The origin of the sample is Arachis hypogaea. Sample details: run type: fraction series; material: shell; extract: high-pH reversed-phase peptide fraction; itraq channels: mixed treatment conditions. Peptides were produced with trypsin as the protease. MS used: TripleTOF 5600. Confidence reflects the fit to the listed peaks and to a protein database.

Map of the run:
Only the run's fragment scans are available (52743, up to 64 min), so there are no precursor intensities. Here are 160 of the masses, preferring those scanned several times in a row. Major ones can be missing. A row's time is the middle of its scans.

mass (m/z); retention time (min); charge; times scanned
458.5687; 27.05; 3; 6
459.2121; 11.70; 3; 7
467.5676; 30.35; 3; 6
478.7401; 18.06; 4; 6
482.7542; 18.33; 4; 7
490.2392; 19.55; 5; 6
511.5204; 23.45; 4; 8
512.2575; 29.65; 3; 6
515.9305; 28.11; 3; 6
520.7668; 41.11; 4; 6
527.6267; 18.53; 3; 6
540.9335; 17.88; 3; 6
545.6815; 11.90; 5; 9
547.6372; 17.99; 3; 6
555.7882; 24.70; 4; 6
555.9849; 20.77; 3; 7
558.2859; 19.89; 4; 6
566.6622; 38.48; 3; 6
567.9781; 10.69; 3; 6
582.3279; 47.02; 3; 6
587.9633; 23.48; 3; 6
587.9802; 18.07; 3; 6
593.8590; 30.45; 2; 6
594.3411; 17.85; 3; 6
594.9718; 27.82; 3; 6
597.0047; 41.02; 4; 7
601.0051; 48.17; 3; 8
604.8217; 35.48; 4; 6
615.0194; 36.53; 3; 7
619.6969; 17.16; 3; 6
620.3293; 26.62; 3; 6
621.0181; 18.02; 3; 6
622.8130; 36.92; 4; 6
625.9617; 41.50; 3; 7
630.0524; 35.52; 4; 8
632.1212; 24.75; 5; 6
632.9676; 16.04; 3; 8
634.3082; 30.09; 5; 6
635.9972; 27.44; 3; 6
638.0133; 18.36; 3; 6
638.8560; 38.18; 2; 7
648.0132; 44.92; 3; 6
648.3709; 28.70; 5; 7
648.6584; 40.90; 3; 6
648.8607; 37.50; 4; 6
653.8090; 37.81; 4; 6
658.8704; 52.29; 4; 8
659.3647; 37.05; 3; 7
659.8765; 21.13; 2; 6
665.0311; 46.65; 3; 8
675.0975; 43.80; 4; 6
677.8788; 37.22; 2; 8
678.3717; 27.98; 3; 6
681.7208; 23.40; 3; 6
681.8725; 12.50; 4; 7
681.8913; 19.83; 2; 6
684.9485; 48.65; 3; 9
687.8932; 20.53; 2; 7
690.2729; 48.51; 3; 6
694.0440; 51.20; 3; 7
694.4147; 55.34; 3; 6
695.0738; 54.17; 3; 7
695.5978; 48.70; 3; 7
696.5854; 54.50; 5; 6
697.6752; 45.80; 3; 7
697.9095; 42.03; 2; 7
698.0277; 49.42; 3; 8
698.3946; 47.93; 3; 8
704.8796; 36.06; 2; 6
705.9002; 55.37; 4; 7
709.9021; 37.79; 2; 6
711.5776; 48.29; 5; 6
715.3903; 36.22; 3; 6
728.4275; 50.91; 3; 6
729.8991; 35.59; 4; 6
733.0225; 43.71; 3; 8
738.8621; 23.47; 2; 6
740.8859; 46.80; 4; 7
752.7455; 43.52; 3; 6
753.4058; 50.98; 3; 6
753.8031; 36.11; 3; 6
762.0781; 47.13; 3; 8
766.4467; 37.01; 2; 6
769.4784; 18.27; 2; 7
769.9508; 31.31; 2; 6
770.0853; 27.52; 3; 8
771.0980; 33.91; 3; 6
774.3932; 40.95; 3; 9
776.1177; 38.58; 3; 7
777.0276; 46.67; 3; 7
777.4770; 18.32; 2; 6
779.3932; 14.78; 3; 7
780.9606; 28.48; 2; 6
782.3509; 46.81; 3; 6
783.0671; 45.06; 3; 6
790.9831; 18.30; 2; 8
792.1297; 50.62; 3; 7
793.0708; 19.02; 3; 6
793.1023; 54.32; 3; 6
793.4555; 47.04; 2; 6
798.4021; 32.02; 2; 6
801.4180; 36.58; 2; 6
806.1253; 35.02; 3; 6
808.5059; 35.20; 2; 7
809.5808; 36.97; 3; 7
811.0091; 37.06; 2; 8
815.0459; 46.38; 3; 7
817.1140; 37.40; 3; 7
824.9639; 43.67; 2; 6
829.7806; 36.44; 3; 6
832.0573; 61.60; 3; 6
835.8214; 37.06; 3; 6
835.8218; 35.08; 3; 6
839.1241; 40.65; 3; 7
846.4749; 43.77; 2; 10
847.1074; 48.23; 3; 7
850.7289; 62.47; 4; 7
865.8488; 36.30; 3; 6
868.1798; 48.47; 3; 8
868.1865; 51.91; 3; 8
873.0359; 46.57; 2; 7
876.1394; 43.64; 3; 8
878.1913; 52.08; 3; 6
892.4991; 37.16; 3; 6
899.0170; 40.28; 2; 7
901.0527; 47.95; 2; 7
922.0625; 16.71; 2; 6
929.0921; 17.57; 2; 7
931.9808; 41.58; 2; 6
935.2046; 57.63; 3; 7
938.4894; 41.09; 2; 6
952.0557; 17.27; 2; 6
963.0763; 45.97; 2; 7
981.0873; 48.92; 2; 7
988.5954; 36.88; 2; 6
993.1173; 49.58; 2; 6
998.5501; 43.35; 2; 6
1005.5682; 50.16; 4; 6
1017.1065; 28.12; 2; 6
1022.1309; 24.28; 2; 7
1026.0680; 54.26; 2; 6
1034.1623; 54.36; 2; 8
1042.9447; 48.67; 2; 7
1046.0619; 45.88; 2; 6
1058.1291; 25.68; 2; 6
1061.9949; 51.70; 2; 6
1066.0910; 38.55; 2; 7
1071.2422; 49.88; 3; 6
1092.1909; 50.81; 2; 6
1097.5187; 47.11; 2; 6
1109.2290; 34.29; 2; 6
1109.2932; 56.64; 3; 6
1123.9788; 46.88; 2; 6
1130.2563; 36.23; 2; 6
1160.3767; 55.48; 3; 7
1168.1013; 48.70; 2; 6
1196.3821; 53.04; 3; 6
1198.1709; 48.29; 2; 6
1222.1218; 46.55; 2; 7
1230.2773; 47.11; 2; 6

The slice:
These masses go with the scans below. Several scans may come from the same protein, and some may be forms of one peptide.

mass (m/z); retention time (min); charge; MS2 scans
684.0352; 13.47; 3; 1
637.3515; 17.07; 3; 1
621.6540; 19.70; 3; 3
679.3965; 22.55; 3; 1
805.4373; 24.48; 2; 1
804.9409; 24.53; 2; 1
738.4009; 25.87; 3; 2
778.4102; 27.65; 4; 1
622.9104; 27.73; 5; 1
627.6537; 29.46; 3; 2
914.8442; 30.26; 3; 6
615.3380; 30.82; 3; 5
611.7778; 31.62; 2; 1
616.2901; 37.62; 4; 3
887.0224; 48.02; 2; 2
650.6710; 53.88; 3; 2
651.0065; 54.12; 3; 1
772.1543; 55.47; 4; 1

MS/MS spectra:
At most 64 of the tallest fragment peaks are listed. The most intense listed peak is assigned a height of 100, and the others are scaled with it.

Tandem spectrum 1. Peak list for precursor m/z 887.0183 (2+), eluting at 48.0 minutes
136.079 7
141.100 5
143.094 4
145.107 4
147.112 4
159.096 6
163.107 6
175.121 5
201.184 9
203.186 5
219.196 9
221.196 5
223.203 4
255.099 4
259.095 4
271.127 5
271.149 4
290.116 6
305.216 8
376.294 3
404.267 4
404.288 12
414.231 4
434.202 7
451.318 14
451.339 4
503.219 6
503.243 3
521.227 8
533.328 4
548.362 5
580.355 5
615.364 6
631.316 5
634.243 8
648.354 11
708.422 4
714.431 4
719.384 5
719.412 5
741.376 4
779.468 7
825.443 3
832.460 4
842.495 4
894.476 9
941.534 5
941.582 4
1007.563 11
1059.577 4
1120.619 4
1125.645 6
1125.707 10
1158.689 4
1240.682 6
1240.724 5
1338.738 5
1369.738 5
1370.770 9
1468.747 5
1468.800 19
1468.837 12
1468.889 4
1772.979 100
Peptide call: [iTRAQ8plex]-VEDAIVQVLAQQR
Assignment confidence: almost certain, 99%
Not ruled out: none
Marked peaks: 175.12 y1+, 305.22 whole tag, 376.29 a1+, 404.29 b1+, 533.33 b2+, 615.36 y5+, 648.35 b3+, 714.43 y6+, 719.38 b4+, 825.44 y7-NH3+, 832.46 b5+, 842.50 y7+, 1158.69 b8+, 1240.68 y11+, 1369.74 y12+

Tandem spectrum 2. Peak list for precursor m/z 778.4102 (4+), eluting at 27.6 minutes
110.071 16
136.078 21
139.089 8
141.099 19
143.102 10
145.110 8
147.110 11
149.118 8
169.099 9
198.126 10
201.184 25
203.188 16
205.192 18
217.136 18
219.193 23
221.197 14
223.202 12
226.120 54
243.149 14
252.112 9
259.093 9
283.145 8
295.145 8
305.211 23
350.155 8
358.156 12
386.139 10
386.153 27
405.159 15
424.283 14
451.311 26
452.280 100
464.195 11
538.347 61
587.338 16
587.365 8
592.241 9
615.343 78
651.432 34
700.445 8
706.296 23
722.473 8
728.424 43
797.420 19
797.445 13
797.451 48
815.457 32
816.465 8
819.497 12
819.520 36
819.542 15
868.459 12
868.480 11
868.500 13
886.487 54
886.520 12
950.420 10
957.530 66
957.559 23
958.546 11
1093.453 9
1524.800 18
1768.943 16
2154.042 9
Peptide call: [iTRAQ8plex]-FYLSAAPQC[Carbamidomethyl]PFPDHNQNPALSK[iTRAQ8plex]
Assignment confidence: almost certain, 99%
Not ruled out: none
Marked peaks: 110.07 imm(H), 136.08 imm(Y), 226.12 PQ internal, 305.21 whole tag, 405.16 C[Carbamidomethyl]PF internal, 424.28 a1+, 451.31 y1+, 452.28 b1+, 538.35 y2+, 592.24 PDHNQ internal, 615.34 b2+, 651.43 y3+, 722.47 y4+, 728.42 b3+, 797.45 b4-H2O+, 815.46 b4+, 816.47 b4+ isotope, 819.52 y5+, 868.48 b5-H2O+, 886.49 b5+, 957.53 b6+, 1524.80 y11+, 2154.04 y16+

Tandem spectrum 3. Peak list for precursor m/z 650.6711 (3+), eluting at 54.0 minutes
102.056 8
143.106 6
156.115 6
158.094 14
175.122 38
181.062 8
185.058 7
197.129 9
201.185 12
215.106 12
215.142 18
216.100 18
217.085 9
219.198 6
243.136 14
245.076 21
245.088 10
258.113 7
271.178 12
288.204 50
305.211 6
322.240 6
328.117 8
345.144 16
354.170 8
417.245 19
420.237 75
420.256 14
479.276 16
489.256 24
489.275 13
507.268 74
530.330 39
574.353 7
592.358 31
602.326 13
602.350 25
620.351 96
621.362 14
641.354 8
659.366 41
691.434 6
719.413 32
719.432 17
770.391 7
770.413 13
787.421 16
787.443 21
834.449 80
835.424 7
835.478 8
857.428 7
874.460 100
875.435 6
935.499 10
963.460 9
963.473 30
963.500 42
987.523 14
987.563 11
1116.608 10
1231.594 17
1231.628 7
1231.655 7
Peptide call: [iTRAQ8plex]-DSLVDELSQELELR
Assignment confidence: almost certain, 99%
Not ruled out: none
Marked peaks: 102.06 imm(E), 158.09 y1-NH3+, 175.12 y1+, 216.10 SQ internal, 243.14 EL internal, 245.08 DE internal, 271.18 y2-NH3+, 288.20 y2+, 305.21 whole tag, 417.25 y3+, 420.24 b1+, 479.28 a2+, 489.26 b2-H2O+, 507.27 b2+, 530.33 y4+, 592.36 a3+, 602.35 b3-H2O+, 620.35 b3+, 641.35 y5-H2O+, 659.37 y5+, 719.43 b4+, 770.41 y6-NH3+, 787.42 y6+, 834.45 b5+, 857.43 y7-NH3+, 874.46 y7+, 935.50 a6+, 963.50 b6+, 987.56 y8+, 1116.61 y9+, 1231.63 y10+

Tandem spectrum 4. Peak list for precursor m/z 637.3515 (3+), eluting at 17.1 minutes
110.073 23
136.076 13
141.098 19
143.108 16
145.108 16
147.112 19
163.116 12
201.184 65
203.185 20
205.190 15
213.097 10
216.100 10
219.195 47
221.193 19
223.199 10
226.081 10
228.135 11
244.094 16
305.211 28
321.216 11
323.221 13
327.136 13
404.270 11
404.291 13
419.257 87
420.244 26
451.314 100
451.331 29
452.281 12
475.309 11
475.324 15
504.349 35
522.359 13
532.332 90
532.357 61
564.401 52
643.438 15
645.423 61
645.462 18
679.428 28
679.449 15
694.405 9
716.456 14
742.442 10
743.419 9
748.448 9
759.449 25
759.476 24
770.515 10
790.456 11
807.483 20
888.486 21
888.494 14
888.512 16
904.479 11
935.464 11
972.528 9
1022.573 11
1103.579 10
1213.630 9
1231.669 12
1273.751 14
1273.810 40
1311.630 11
Peptide call: [iTRAQ8plex]-NLLNETNQDLK[iTRAQ8plex]
Assignment confidence: almost certain, 99%
Not ruled out: none
Marked peaks: 226.08 NE-H2O internal, 228.14 LN internal, 244.09 NE internal, 305.21 whole tag, 419.26 b1+, 451.31 y1+, 504.35 a2+, 532.33 b2+, 564.40 y2+, 645.42 b3+, 679.43 y3+, 742.44 b4-NH3+, 759.48 b4+, 790.46 y4-NH3+, 807.48 y4+, 888.51 b5+, 972.53 b6-NH3+, 1022.57 y6+, 1103.58 b7+, 1213.63 b8-H2O+, 1231.67 b8+

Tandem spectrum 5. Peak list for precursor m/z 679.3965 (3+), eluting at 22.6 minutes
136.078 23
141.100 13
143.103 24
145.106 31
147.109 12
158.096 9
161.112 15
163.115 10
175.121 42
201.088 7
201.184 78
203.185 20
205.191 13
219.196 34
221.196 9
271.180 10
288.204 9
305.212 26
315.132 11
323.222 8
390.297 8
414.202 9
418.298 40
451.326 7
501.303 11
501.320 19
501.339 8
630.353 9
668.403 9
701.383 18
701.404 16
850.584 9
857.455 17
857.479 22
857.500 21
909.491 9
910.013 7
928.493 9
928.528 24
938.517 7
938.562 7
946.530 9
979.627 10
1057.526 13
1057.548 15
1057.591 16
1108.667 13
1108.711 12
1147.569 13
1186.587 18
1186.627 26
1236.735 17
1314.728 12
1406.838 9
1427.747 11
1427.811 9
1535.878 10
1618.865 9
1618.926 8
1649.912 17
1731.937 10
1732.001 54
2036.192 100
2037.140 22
Peptide call: [iTRAQ8plex]-LK[iTRAQ8plex]EEAGVAENVIR
Assignment confidence: almost certain, 99%
Not ruled out: none
Marked peaks: 158.10 y1-NH3+, 175.12 y1+, 271.18 y2-NH3+, 288.20 y2+, 305.21 whole tag, 390.30 a1+, 418.30 b1+, 501.32 y4+, 630.35 y5+, 668.40 b7++, 701.40 y6+, 850.58 b2+, 857.48 y8+, 928.53 y9+, 979.63 b3+, 1057.55 y10+, 1108.67 b4+, 1186.59 y11+, 1236.74 b6+, 1406.84 b8+, 1535.88 b9+, 1618.93 y12+, 1649.91 b10+, 1732.00 b11-NH3+, 2036.19 precursor+

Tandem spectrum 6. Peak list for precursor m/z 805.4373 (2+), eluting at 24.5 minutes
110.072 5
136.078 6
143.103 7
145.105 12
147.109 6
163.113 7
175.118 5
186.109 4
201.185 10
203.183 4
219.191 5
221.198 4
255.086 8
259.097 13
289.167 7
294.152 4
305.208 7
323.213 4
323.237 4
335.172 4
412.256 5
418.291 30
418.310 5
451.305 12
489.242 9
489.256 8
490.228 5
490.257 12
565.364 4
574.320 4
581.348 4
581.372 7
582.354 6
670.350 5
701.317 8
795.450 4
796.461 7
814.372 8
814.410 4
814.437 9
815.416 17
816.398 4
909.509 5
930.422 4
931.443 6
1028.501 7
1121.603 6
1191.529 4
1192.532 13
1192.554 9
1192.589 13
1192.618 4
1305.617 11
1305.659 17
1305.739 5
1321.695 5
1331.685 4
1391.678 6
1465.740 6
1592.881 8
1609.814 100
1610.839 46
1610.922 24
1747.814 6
Peptide call: [iTRAQ8plex]-IYVDLPDAENR selected as M+1
Assignment confidence: more likely than not, 80%
Not ruled out: none
Marked peaks: 136.08 imm(Y), 175.12 y1+, 289.17 y2+, 418.29 b1+, 489.24 y4+, 581.37 b2+, 701.32 y6+, 795.45 b4+, 814.41 y7+, 815.42 y7+ isotope, 1028.50 y9+

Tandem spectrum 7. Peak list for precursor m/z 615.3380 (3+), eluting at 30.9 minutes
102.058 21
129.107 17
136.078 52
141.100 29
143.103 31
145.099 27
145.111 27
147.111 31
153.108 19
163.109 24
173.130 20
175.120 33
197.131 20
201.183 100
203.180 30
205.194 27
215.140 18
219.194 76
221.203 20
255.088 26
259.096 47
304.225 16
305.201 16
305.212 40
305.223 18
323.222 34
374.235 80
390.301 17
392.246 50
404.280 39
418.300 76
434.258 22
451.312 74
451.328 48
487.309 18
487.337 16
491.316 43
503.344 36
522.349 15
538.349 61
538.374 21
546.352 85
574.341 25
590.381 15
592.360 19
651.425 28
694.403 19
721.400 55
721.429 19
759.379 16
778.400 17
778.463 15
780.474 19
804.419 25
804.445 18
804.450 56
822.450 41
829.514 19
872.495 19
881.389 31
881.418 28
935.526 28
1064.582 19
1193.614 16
Peptide call: [iTRAQ8plex]-SVTETIEELSK[iTRAQ8plex]
Assignment confidence: almost certain, 99%
Not ruled out: none
Marked peaks: 305.21 whole tag, 392.25 b1+, 451.31 y1+, 491.32 b2+, 538.35 y2+, 574.34 b3-H2O+, 592.36 b3+, 651.43 y3+, 721.40 b4+, 780.47 y4+, 804.45 b5-H2O+, 822.45 b5+, 935.53 b6+, 1064.58 b7+, 1193.61 b8+

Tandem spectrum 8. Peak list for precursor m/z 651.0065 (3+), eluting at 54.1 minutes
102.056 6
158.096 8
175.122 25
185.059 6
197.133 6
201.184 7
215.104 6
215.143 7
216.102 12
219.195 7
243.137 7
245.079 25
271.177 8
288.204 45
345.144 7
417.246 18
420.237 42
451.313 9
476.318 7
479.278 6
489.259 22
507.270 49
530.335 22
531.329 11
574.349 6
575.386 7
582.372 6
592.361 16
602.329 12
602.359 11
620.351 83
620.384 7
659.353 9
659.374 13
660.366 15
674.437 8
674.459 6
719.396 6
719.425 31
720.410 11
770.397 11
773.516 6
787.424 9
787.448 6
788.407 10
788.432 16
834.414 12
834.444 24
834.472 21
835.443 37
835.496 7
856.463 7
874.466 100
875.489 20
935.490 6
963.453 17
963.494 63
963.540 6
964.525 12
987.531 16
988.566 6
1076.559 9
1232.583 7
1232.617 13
Peptide call: [iTRAQ8plex]-DSLVDELSQELELR selected as M+1
Assignment confidence: highly likely, 90%
Not ruled out: none
Marked peaks: 102.06 imm(E), 175.12 y1+, 215.10 VD internal, 245.08 DE internal, 271.18 y2-NH3+, 288.20 y2+, 417.25 y3+, 420.24 b1+, 479.28 a2+, 489.26 b2-H2O+, 507.27 b2+, 530.34 y4+, 592.36 a3+, 620.35 b3+, 659.37 y5+, 719.43 b4+, 770.40 y6-NH3+, 787.42 y6+, 788.43 y6+ isotope, 834.44 b5+, 835.44 b5+ isotope, 856.46 y7-H2O+, 874.47 y7+, 963.49 b6+, 987.53 y8+, 1076.56 b7+

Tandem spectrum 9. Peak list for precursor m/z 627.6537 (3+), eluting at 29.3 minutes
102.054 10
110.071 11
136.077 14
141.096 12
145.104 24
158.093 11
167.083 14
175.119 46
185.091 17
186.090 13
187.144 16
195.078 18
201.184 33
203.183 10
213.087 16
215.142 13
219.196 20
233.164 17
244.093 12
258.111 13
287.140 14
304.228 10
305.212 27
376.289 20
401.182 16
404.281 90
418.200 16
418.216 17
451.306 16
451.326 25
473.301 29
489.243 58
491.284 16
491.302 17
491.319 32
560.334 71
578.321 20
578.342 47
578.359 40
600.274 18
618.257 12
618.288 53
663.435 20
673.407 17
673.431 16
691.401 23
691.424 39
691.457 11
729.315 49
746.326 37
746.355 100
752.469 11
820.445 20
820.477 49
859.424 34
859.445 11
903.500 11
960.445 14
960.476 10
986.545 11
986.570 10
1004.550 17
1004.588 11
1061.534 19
Peptide call: [iTRAQ8plex]-VSSLETTLQEANER
Assignment confidence: almost certain, 99%
Not ruled out: none
Marked peaks: 102.05 imm(E), 158.09 y1-NH3+, 175.12 y1+, 244.09 NE internal, 258.11 QE internal, 287.14 y2-NH3+, 305.21 whole tag, 376.29 a1+, 401.18 y3-NH3+, 404.28 b1+, 418.20 y3+, 473.30 b2-H2O+, 489.24 y4+, 491.32 b2+, 560.33 b3-H2O+, 578.34 b3+, 600.27 y5-H2O+, 618.29 y5+, 663.44 a4+, 673.41 b4-H2O+, 691.42 b4+, 729.32 y6-NH3+, 746.36 y6+, 820.48 b5+, 859.42 y7+, 903.50 b6-H2O+, 960.48 y8+, 1004.55 b7-H2O+, 1061.53 y9+

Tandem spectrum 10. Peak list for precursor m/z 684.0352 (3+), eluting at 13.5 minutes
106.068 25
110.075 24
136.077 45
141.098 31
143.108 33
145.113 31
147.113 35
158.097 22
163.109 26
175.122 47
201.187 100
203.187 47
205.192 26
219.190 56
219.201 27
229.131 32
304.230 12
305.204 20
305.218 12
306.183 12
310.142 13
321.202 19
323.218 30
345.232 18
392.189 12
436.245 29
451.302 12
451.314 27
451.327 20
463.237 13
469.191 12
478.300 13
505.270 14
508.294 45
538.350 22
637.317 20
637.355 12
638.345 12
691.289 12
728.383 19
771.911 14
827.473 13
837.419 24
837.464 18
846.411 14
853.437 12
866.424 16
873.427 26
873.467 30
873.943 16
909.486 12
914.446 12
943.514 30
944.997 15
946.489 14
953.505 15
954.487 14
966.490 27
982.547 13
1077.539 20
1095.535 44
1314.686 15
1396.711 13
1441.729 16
Peptide call: [iTRAQ8plex]-MSK[iTRAQ8plex]EETVEYVAR
Assignment confidence: almost certain, 98%
Not ruled out: none
Marked peaks: 136.08 imm(Y), 175.12 y1+, 229.13 y2-NH3+, 436.25 b1+, 478.30 b3++, 505.27 b2-H2O+, 508.29 y4+, 771.91 b8++, 853.44 b9++, 966.49 y8+, 1077.54 y9-H2O+, 1095.54 y9+

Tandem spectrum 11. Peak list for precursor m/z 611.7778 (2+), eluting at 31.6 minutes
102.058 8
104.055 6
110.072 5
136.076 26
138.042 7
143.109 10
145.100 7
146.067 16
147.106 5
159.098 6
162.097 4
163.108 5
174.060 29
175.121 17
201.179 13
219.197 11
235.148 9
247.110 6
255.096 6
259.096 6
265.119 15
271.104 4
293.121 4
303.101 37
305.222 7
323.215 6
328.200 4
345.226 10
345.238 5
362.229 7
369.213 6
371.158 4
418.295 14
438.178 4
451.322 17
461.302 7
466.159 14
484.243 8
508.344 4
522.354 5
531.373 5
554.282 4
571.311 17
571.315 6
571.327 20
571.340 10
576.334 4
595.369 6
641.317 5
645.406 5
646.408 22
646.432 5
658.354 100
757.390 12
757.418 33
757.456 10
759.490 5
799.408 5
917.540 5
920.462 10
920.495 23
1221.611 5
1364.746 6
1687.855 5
Peptide call: [Acetyl]-MEYVSPEGLR
Assignment confidence: almost certain, 99%
Not ruled out: none
Marked peaks: 104.06 imm(M), 136.08 imm(Y), 174.06 b1+, 175.12 y1+, 303.10 b2+, 328.20 y3-NH3+, 345.23 y3+, 371.16 SPEG internal, 466.16 b3+, 571.32 y5+, 641.32 y6-NH3+, 658.35 y6+, 757.42 y7+, 920.50 y8+

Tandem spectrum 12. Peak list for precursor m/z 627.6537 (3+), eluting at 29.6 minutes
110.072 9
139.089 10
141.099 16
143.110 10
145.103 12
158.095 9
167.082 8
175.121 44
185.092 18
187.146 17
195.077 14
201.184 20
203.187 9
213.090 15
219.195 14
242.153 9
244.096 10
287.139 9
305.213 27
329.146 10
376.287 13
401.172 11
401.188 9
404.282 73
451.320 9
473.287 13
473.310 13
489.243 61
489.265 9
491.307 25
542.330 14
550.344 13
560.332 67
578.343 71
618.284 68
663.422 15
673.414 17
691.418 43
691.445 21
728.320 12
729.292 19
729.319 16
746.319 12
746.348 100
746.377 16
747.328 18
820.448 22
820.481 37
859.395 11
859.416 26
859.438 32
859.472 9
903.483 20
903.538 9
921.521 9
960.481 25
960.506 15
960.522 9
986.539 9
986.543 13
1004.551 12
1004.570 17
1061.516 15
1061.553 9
The same precursor as scan 9 and at about the same time. Shared peaks include scan 9's b5+, y1+, y4+, y5+, y6+, y7+, y8+ and y9+.
Peptide call: [iTRAQ8plex]-VSSLETTLQEANER
Assignment confidence: almost certain, 99%
Not ruled out: none
Marked peaks: 158.10 y1-NH3+, 175.12 y1+, 244.10 NE internal, 287.14 y2-NH3+, 305.21 whole tag, 329.15 QEA internal, 376.29 a1+, 401.17 y3-NH3+, 404.28 b1+, 473.31 b2-H2O+, 489.24 y4+, 491.31 b2+, 550.34 a3+, 560.33 b3-H2O+, 578.34 b3+, 618.28 y5+, 673.41 b4-H2O+, 691.42 b4+, 728.32 y6-H2O+, 729.32 y6-NH3+, 746.35 y6+, 820.48 b5+, 859.42 y7+, 921.52 b6+, 960.48 y8+, 1004.55 b7-H2O+, 1061.52 y9+

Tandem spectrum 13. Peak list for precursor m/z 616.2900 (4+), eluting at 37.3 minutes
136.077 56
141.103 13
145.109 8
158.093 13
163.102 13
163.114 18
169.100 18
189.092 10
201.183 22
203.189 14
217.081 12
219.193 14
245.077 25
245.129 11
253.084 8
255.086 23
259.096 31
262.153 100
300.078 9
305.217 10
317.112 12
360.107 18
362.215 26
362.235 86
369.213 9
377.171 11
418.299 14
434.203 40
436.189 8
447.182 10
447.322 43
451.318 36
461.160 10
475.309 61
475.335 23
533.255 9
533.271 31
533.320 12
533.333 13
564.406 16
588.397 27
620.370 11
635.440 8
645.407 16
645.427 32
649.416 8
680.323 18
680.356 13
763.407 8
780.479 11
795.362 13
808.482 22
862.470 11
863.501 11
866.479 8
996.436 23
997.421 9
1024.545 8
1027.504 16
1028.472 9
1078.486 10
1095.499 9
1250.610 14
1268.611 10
Peptide call: [iTRAQ8plex]-GILGYTDEDVVSNDFVGDSR
Assignment confidence: almost certain, 99%
Not ruled out: none
Marked peaks: 136.08 imm(Y), 158.09 y1-NH3+, 189.09 y3++, 217.08 TD internal, 245.08 DE internal, 245.13 y2-NH3+, 262.15 y2+, 362.24 b1+, 377.17 y3+, 434.20 y4+, 447.32 a2+, 475.31 b2+, 533.27 y5+, 588.40 b3+, 645.43 b4+, 680.32 y6+, 795.36 y7+, 808.48 b5+, 996.44 y9+, 1024.55 b7+, 1078.49 y10-NH3+, 1095.50 y10+, 1250.61 b9-H2O+, 1268.61 b9+

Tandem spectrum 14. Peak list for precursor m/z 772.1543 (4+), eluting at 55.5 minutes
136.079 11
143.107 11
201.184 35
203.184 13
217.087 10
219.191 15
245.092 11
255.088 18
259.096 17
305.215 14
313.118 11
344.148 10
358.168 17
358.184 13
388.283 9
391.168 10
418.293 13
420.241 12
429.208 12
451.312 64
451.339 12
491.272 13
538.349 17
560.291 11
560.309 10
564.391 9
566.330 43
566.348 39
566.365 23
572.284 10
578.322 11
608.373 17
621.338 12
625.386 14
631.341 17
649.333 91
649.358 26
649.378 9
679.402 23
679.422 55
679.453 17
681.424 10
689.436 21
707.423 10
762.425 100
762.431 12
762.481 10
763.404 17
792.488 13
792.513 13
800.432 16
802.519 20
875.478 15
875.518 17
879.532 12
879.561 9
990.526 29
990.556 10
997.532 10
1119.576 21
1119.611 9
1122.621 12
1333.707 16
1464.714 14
Peptide call: [iTRAQ8plex]-DASALLDEVDMLQEENESILDK[iTRAQ8plex]
Assignment confidence: almost certain, 99%
Not ruled out: none
Marked peaks: 420.24 b1+, 451.31 y1+, 491.27 b2+, 560.29 b3-H2O+, 566.35 y2+, 631.34 b4-H2O+, 649.36 b4+, 679.42 y3+, 762.43 b5+, 792.51 y4+, 875.52 b6+, 879.53 y5+, 990.56 b7+, 1119.58 b8+, 1122.62 y7+, 1464.71 b11+

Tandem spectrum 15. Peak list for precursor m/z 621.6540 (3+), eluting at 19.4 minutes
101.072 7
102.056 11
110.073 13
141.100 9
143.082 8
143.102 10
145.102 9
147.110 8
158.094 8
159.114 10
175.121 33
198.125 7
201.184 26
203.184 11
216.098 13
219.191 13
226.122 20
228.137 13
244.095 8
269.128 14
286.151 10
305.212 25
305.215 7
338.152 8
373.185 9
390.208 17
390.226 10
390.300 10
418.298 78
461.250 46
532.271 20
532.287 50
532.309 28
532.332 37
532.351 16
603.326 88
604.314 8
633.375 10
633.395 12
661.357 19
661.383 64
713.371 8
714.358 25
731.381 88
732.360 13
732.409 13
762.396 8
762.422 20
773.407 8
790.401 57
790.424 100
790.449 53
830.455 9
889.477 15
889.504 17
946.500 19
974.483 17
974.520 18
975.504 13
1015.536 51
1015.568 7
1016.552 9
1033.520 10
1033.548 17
Peptide call: [iTRAQ8plex]-LNEEVGSVQAAASQR
Assignment confidence: almost certain, 99%
Not ruled out: none
Marked peaks: 101.07 imm(Q), 102.06 imm(E), 143.08 AA internal, 158.09 y1-NH3+, 175.12 y1+, 216.10 SQ internal, 228.14 VQ internal, 244.10 NE internal, 286.15 y2-NH3+, 305.22 whole tag, 373.19 y3-NH3+, 390.21 y3+, 390.30 a1+, 418.30 b1+, 461.25 y4+, 532.29 y5+, 532.33 b2+, 603.33 y6+, 633.40 a3+, 661.38 b3+, 713.37 y7-H2O+, 714.36 y7-NH3+, 731.38 y7+, 773.41 b4-NH3+, 790.42 b4+, 830.46 y8+, 889.50 b5+, 946.50 b6+, 974.48 y10+, 1015.54 b7-H2O+, 1033.55 b7+

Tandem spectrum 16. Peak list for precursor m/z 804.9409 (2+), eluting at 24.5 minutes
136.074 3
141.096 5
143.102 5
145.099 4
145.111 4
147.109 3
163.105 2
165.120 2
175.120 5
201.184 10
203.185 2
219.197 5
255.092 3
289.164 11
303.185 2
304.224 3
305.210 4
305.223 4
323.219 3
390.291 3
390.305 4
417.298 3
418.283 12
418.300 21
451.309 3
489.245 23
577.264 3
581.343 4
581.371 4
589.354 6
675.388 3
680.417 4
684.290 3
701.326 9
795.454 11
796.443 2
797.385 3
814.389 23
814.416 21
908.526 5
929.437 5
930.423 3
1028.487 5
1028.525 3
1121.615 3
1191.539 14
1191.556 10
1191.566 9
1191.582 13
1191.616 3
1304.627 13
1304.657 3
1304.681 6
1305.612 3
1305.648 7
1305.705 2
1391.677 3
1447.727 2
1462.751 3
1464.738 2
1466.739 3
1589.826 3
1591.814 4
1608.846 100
Peptide call: [iTRAQ8plex]-IYVDLPDAENR
Assignment confidence: almost certain, 99%
Not ruled out: none
Marked peaks: 136.07 imm(Y), 175.12 y1+, 289.16 y2+, 390.31 a1+, 418.30 b1+, 489.25 y4+, 581.37 b2+, 680.42 b3+, 684.29 y6-NH3+, 701.33 y6+, 795.45 b4+, 797.39 y7-NH3+, 814.42 y7+, 908.53 b5+, 929.44 y8+, 1028.49 y9+, 1191.57 y10+

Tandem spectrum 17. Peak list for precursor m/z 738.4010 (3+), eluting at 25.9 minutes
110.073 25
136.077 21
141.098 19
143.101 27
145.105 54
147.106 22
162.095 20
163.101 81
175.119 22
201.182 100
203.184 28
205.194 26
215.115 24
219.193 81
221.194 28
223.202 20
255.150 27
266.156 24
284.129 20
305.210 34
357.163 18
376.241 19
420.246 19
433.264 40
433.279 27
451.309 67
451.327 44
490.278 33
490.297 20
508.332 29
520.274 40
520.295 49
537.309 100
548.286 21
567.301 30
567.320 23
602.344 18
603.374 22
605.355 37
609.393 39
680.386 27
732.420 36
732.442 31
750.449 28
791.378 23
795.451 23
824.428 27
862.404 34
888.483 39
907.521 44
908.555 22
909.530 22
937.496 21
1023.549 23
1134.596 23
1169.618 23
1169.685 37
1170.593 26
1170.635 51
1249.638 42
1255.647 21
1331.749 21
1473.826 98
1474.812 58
Peptide call: [iTRAQ8plex]-QGLESSVEDLTNNAK[iTRAQ8plex]
Assignment confidence: highly likely, 90%
Not ruled out: none
Marked peaks: 433.26 b1+, 451.33 y1+, 490.30 b2+, 603.37 b3+, 732.42 b4+, 750.45 y4+, 888.48 b6-H2O+, 1134.60 b8+, 1249.64 b9+

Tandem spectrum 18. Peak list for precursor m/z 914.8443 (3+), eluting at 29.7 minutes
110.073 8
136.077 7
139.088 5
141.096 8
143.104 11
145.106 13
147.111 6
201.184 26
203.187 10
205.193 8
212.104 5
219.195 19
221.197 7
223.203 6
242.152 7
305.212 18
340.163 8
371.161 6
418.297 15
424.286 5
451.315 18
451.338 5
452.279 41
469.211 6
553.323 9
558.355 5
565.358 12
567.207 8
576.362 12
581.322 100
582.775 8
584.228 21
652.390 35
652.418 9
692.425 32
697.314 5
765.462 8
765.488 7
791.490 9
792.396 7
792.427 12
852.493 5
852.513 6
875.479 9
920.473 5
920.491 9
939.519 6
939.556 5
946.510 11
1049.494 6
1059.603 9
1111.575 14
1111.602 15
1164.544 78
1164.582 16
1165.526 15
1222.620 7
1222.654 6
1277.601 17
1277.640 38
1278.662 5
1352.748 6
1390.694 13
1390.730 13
Peptide call: [iTRAQ8plex]-ISAPSDAIYVGLGTHYVPSGK[iTRAQ8plex] selected as M+2
Assignment confidence: highly likely, 90%
Not ruled out: none
Marked peaks: 110.07 imm(H), 136.08 imm(Y), 305.21 whole tag, 418.30 b1+, 451.32 y1+, 558.36 b3-H2O+, 576.36 b3+, 692.43 y4+, 791.49 y5+, 875.48 b6+, 946.51 b7+, 1059.60 b8+, 1222.65 b9+

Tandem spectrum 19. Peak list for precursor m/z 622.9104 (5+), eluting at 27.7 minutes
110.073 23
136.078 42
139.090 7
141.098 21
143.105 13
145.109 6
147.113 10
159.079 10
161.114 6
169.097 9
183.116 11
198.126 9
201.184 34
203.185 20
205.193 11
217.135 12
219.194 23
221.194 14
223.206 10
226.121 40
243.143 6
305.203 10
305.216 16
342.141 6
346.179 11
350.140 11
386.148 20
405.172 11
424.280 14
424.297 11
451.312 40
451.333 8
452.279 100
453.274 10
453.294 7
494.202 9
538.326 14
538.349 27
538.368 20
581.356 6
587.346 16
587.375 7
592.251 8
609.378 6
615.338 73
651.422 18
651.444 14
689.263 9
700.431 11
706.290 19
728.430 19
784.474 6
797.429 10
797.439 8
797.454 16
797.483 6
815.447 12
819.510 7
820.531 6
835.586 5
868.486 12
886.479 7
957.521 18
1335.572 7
The same neutral mass as scan 2, at another charge and at about the same time. The peaks in common include scan 2's b3+, b4+, b5+, b6+, y1+, y2+, y3+ and y5+.
Peptide call: [iTRAQ8plex]-FYLSAAPQC[Carbamidomethyl]PFPDHNQNPALSK[iTRAQ8plex]
Assignment confidence: highly likely, 90%
Not ruled out: none
Marked peaks: 110.07 imm(H), 136.08 imm(Y), 169.10 AP internal, 350.14 PDH internal, 386.15 PQC[Carbamidomethyl] internal, 424.28 a1+, 451.31 y1+, 452.28 b1+, 494.20 HNQN internal, 538.35 y2+, 587.35 a2+, 615.34 b2+, 651.44 y3+, 700.43 a3+, 728.43 b3+, 797.45 b4-H2O+, 815.45 b4+, 819.51 y5+, 868.49 b5-H2O+, 886.48 b5+, 957.52 b6+

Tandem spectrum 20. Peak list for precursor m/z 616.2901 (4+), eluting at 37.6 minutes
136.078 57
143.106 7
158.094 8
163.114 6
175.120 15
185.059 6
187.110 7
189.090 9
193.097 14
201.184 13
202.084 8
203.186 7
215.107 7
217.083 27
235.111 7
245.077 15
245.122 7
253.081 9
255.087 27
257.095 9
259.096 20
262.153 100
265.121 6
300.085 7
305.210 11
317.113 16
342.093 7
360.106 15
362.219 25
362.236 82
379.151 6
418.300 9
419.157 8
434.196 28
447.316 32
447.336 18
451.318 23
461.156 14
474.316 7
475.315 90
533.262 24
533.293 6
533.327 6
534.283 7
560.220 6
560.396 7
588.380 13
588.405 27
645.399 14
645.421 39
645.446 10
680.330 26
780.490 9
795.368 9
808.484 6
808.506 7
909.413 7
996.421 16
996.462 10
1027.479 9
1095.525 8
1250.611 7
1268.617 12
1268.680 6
The same precursor as scan 13 and at about the same time. The peaks in common include that scan's b9+, y2+, y3++, y4+, y5+, y6+, y7+ and y9+.
Peptide call: [iTRAQ8plex]-GILGYTDEDVVSNDFVGDSR
Assignment confidence: almost certain, 99%
Not ruled out: none
Marked peaks: 136.08 imm(Y), 158.09 y1-NH3+, 175.12 y1+, 189.09 y3++, 245.08 DE internal, 245.12 y2-NH3+, 262.15 y2+, 305.21 whole tag, 362.24 b1+, 434.20 y4+, 447.32 a2+, 475.32 b2+, 533.26 y5+, 560.40 a3+, 588.41 b3+, 645.42 b4+, 680.33 y6+, 780.49 a5+, 795.37 y7+, 808.48 b5+, 909.41 y8+, 996.42 y9+, 1095.53 y10+, 1250.61 b9-H2O+, 1268.62 b9+

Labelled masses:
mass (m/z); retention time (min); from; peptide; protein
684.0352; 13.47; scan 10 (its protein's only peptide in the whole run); [iTRAQ8plex]-MSK[iTRAQ8plex]EETVEYVAR; Malic enzyme (A0A445ADN6) (rests on one peptide)
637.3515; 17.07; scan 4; [iTRAQ8plex]-NLLNETNQDLK[iTRAQ8plex]; WIT1/2 N-terminal helical bundle domain-containing protein (A0A445E2K3)
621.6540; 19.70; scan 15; [iTRAQ8plex]-LNEEVGSVQAAASQR; WIT1/2 N-terminal helical bundle domain-containing protein (A0A445E2K3)
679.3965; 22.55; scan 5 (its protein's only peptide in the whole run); [iTRAQ8plex]-LK[iTRAQ8plex]EEAGVAENVIR; Peroxisomal and mitochondrial division factor (A0A445C3P1) (rests on one peptide)
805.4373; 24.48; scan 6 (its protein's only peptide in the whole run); [iTRAQ8plex]-IYVDLPDAENR selected as M+1 (uncertain); AAA+ ATPase domain-containing protein (A0A445A7U7), if the peptide is right (rests on one peptide)
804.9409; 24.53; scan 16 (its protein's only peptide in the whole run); [iTRAQ8plex]-IYVDLPDAENR; AAA+ ATPase domain-containing protein (A0A445A7U7) (rests on one peptide)
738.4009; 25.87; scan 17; [iTRAQ8plex]-QGLESSVEDLTNNAK[iTRAQ8plex]; WIT1/2 N-terminal helical bundle domain-containing protein (A0A445E2K3) (or a close relative)
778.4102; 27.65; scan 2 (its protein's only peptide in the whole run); [iTRAQ8plex]-FYLSAAPQC[Carbamidomethyl]PFPDHNQNPALSK[iTRAQ8plex]; Acidic endochitinase (A0A445EI68) (rests on one peptide)
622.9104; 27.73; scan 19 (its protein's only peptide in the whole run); [iTRAQ8plex]-FYLSAAPQC[Carbamidomethyl]PFPDHNQNPALSK[iTRAQ8plex]; Acidic endochitinase (A0A445EI68) (rests on one peptide)
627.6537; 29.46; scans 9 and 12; [iTRAQ8plex]-VSSLETTLQEANER; WIT1/2 N-terminal helical bundle domain-containing protein (A0A445E2K3)
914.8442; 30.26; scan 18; [iTRAQ8plex]-ISAPSDAIYVGLGTHYVPSGK[iTRAQ8plex] selected as M+2; 3-hydroxyisobutyryl-CoA hydrolase (A0A445DXE5)
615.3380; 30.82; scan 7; [iTRAQ8plex]-SVTETIEELSK[iTRAQ8plex]; 3-hydroxyisobutyryl-CoA hydrolase (A0A445DXE5)
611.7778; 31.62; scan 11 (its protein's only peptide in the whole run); [Acetyl]-MEYVSPEGLR; Uncharacterized protein (A0A444YL17) (rests on one peptide)
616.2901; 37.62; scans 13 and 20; [iTRAQ8plex]-GILGYTDEDVVSNDFVGDSR; Glyceraldehyde-3-phosphate dehydrogenase (A0A444Y0K0)
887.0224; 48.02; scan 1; [iTRAQ8plex]-VEDAIVQVLAQQR; peptidylprolyl isomerase (A0A445BDL3)
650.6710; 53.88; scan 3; [iTRAQ8plex]-DSLVDELSQELELR; WIT1/2 N-terminal helical bundle domain-containing protein (A0A445E2K3)
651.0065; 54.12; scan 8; [iTRAQ8plex]-DSLVDELSQELELR selected as M+1; WIT1/2 N-terminal helical bundle domain-containing protein (A0A445E2K3)
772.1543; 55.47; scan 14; [iTRAQ8plex]-DASALLDEVDMLQEENESILDK[iTRAQ8plex]; peptidylprolyl isomerase (A0A445BDL3)

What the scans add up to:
- Scans 1 and 14: 2 peptides of peptidylprolyl isomerase (Ahy_A09g041695, A0A445BDL3). These scans cover residues 211-232 and 366-378 of its 967 residues.
- Scans 3, 4, 8, 9, 12, 15 and 17: 5 peptides of WIT1/2 N-terminal helical bundle domain-containing protein (Ahy_A03g016214, A0A445E2K3). These scans cover residues 302-315, 390-404, 676-689, 1098-1108 and 1167-1181 of its 1357 residues. 1 of the peptides could also come from a close relative.
- Scans 7 and 18: 2 peptides of 3-hydroxyisobutyryl-CoA hydrolase (Ahy_A03g014327, A0A445DXE5). These scans cover residues 252-272 and 326-336 of its 454 residues.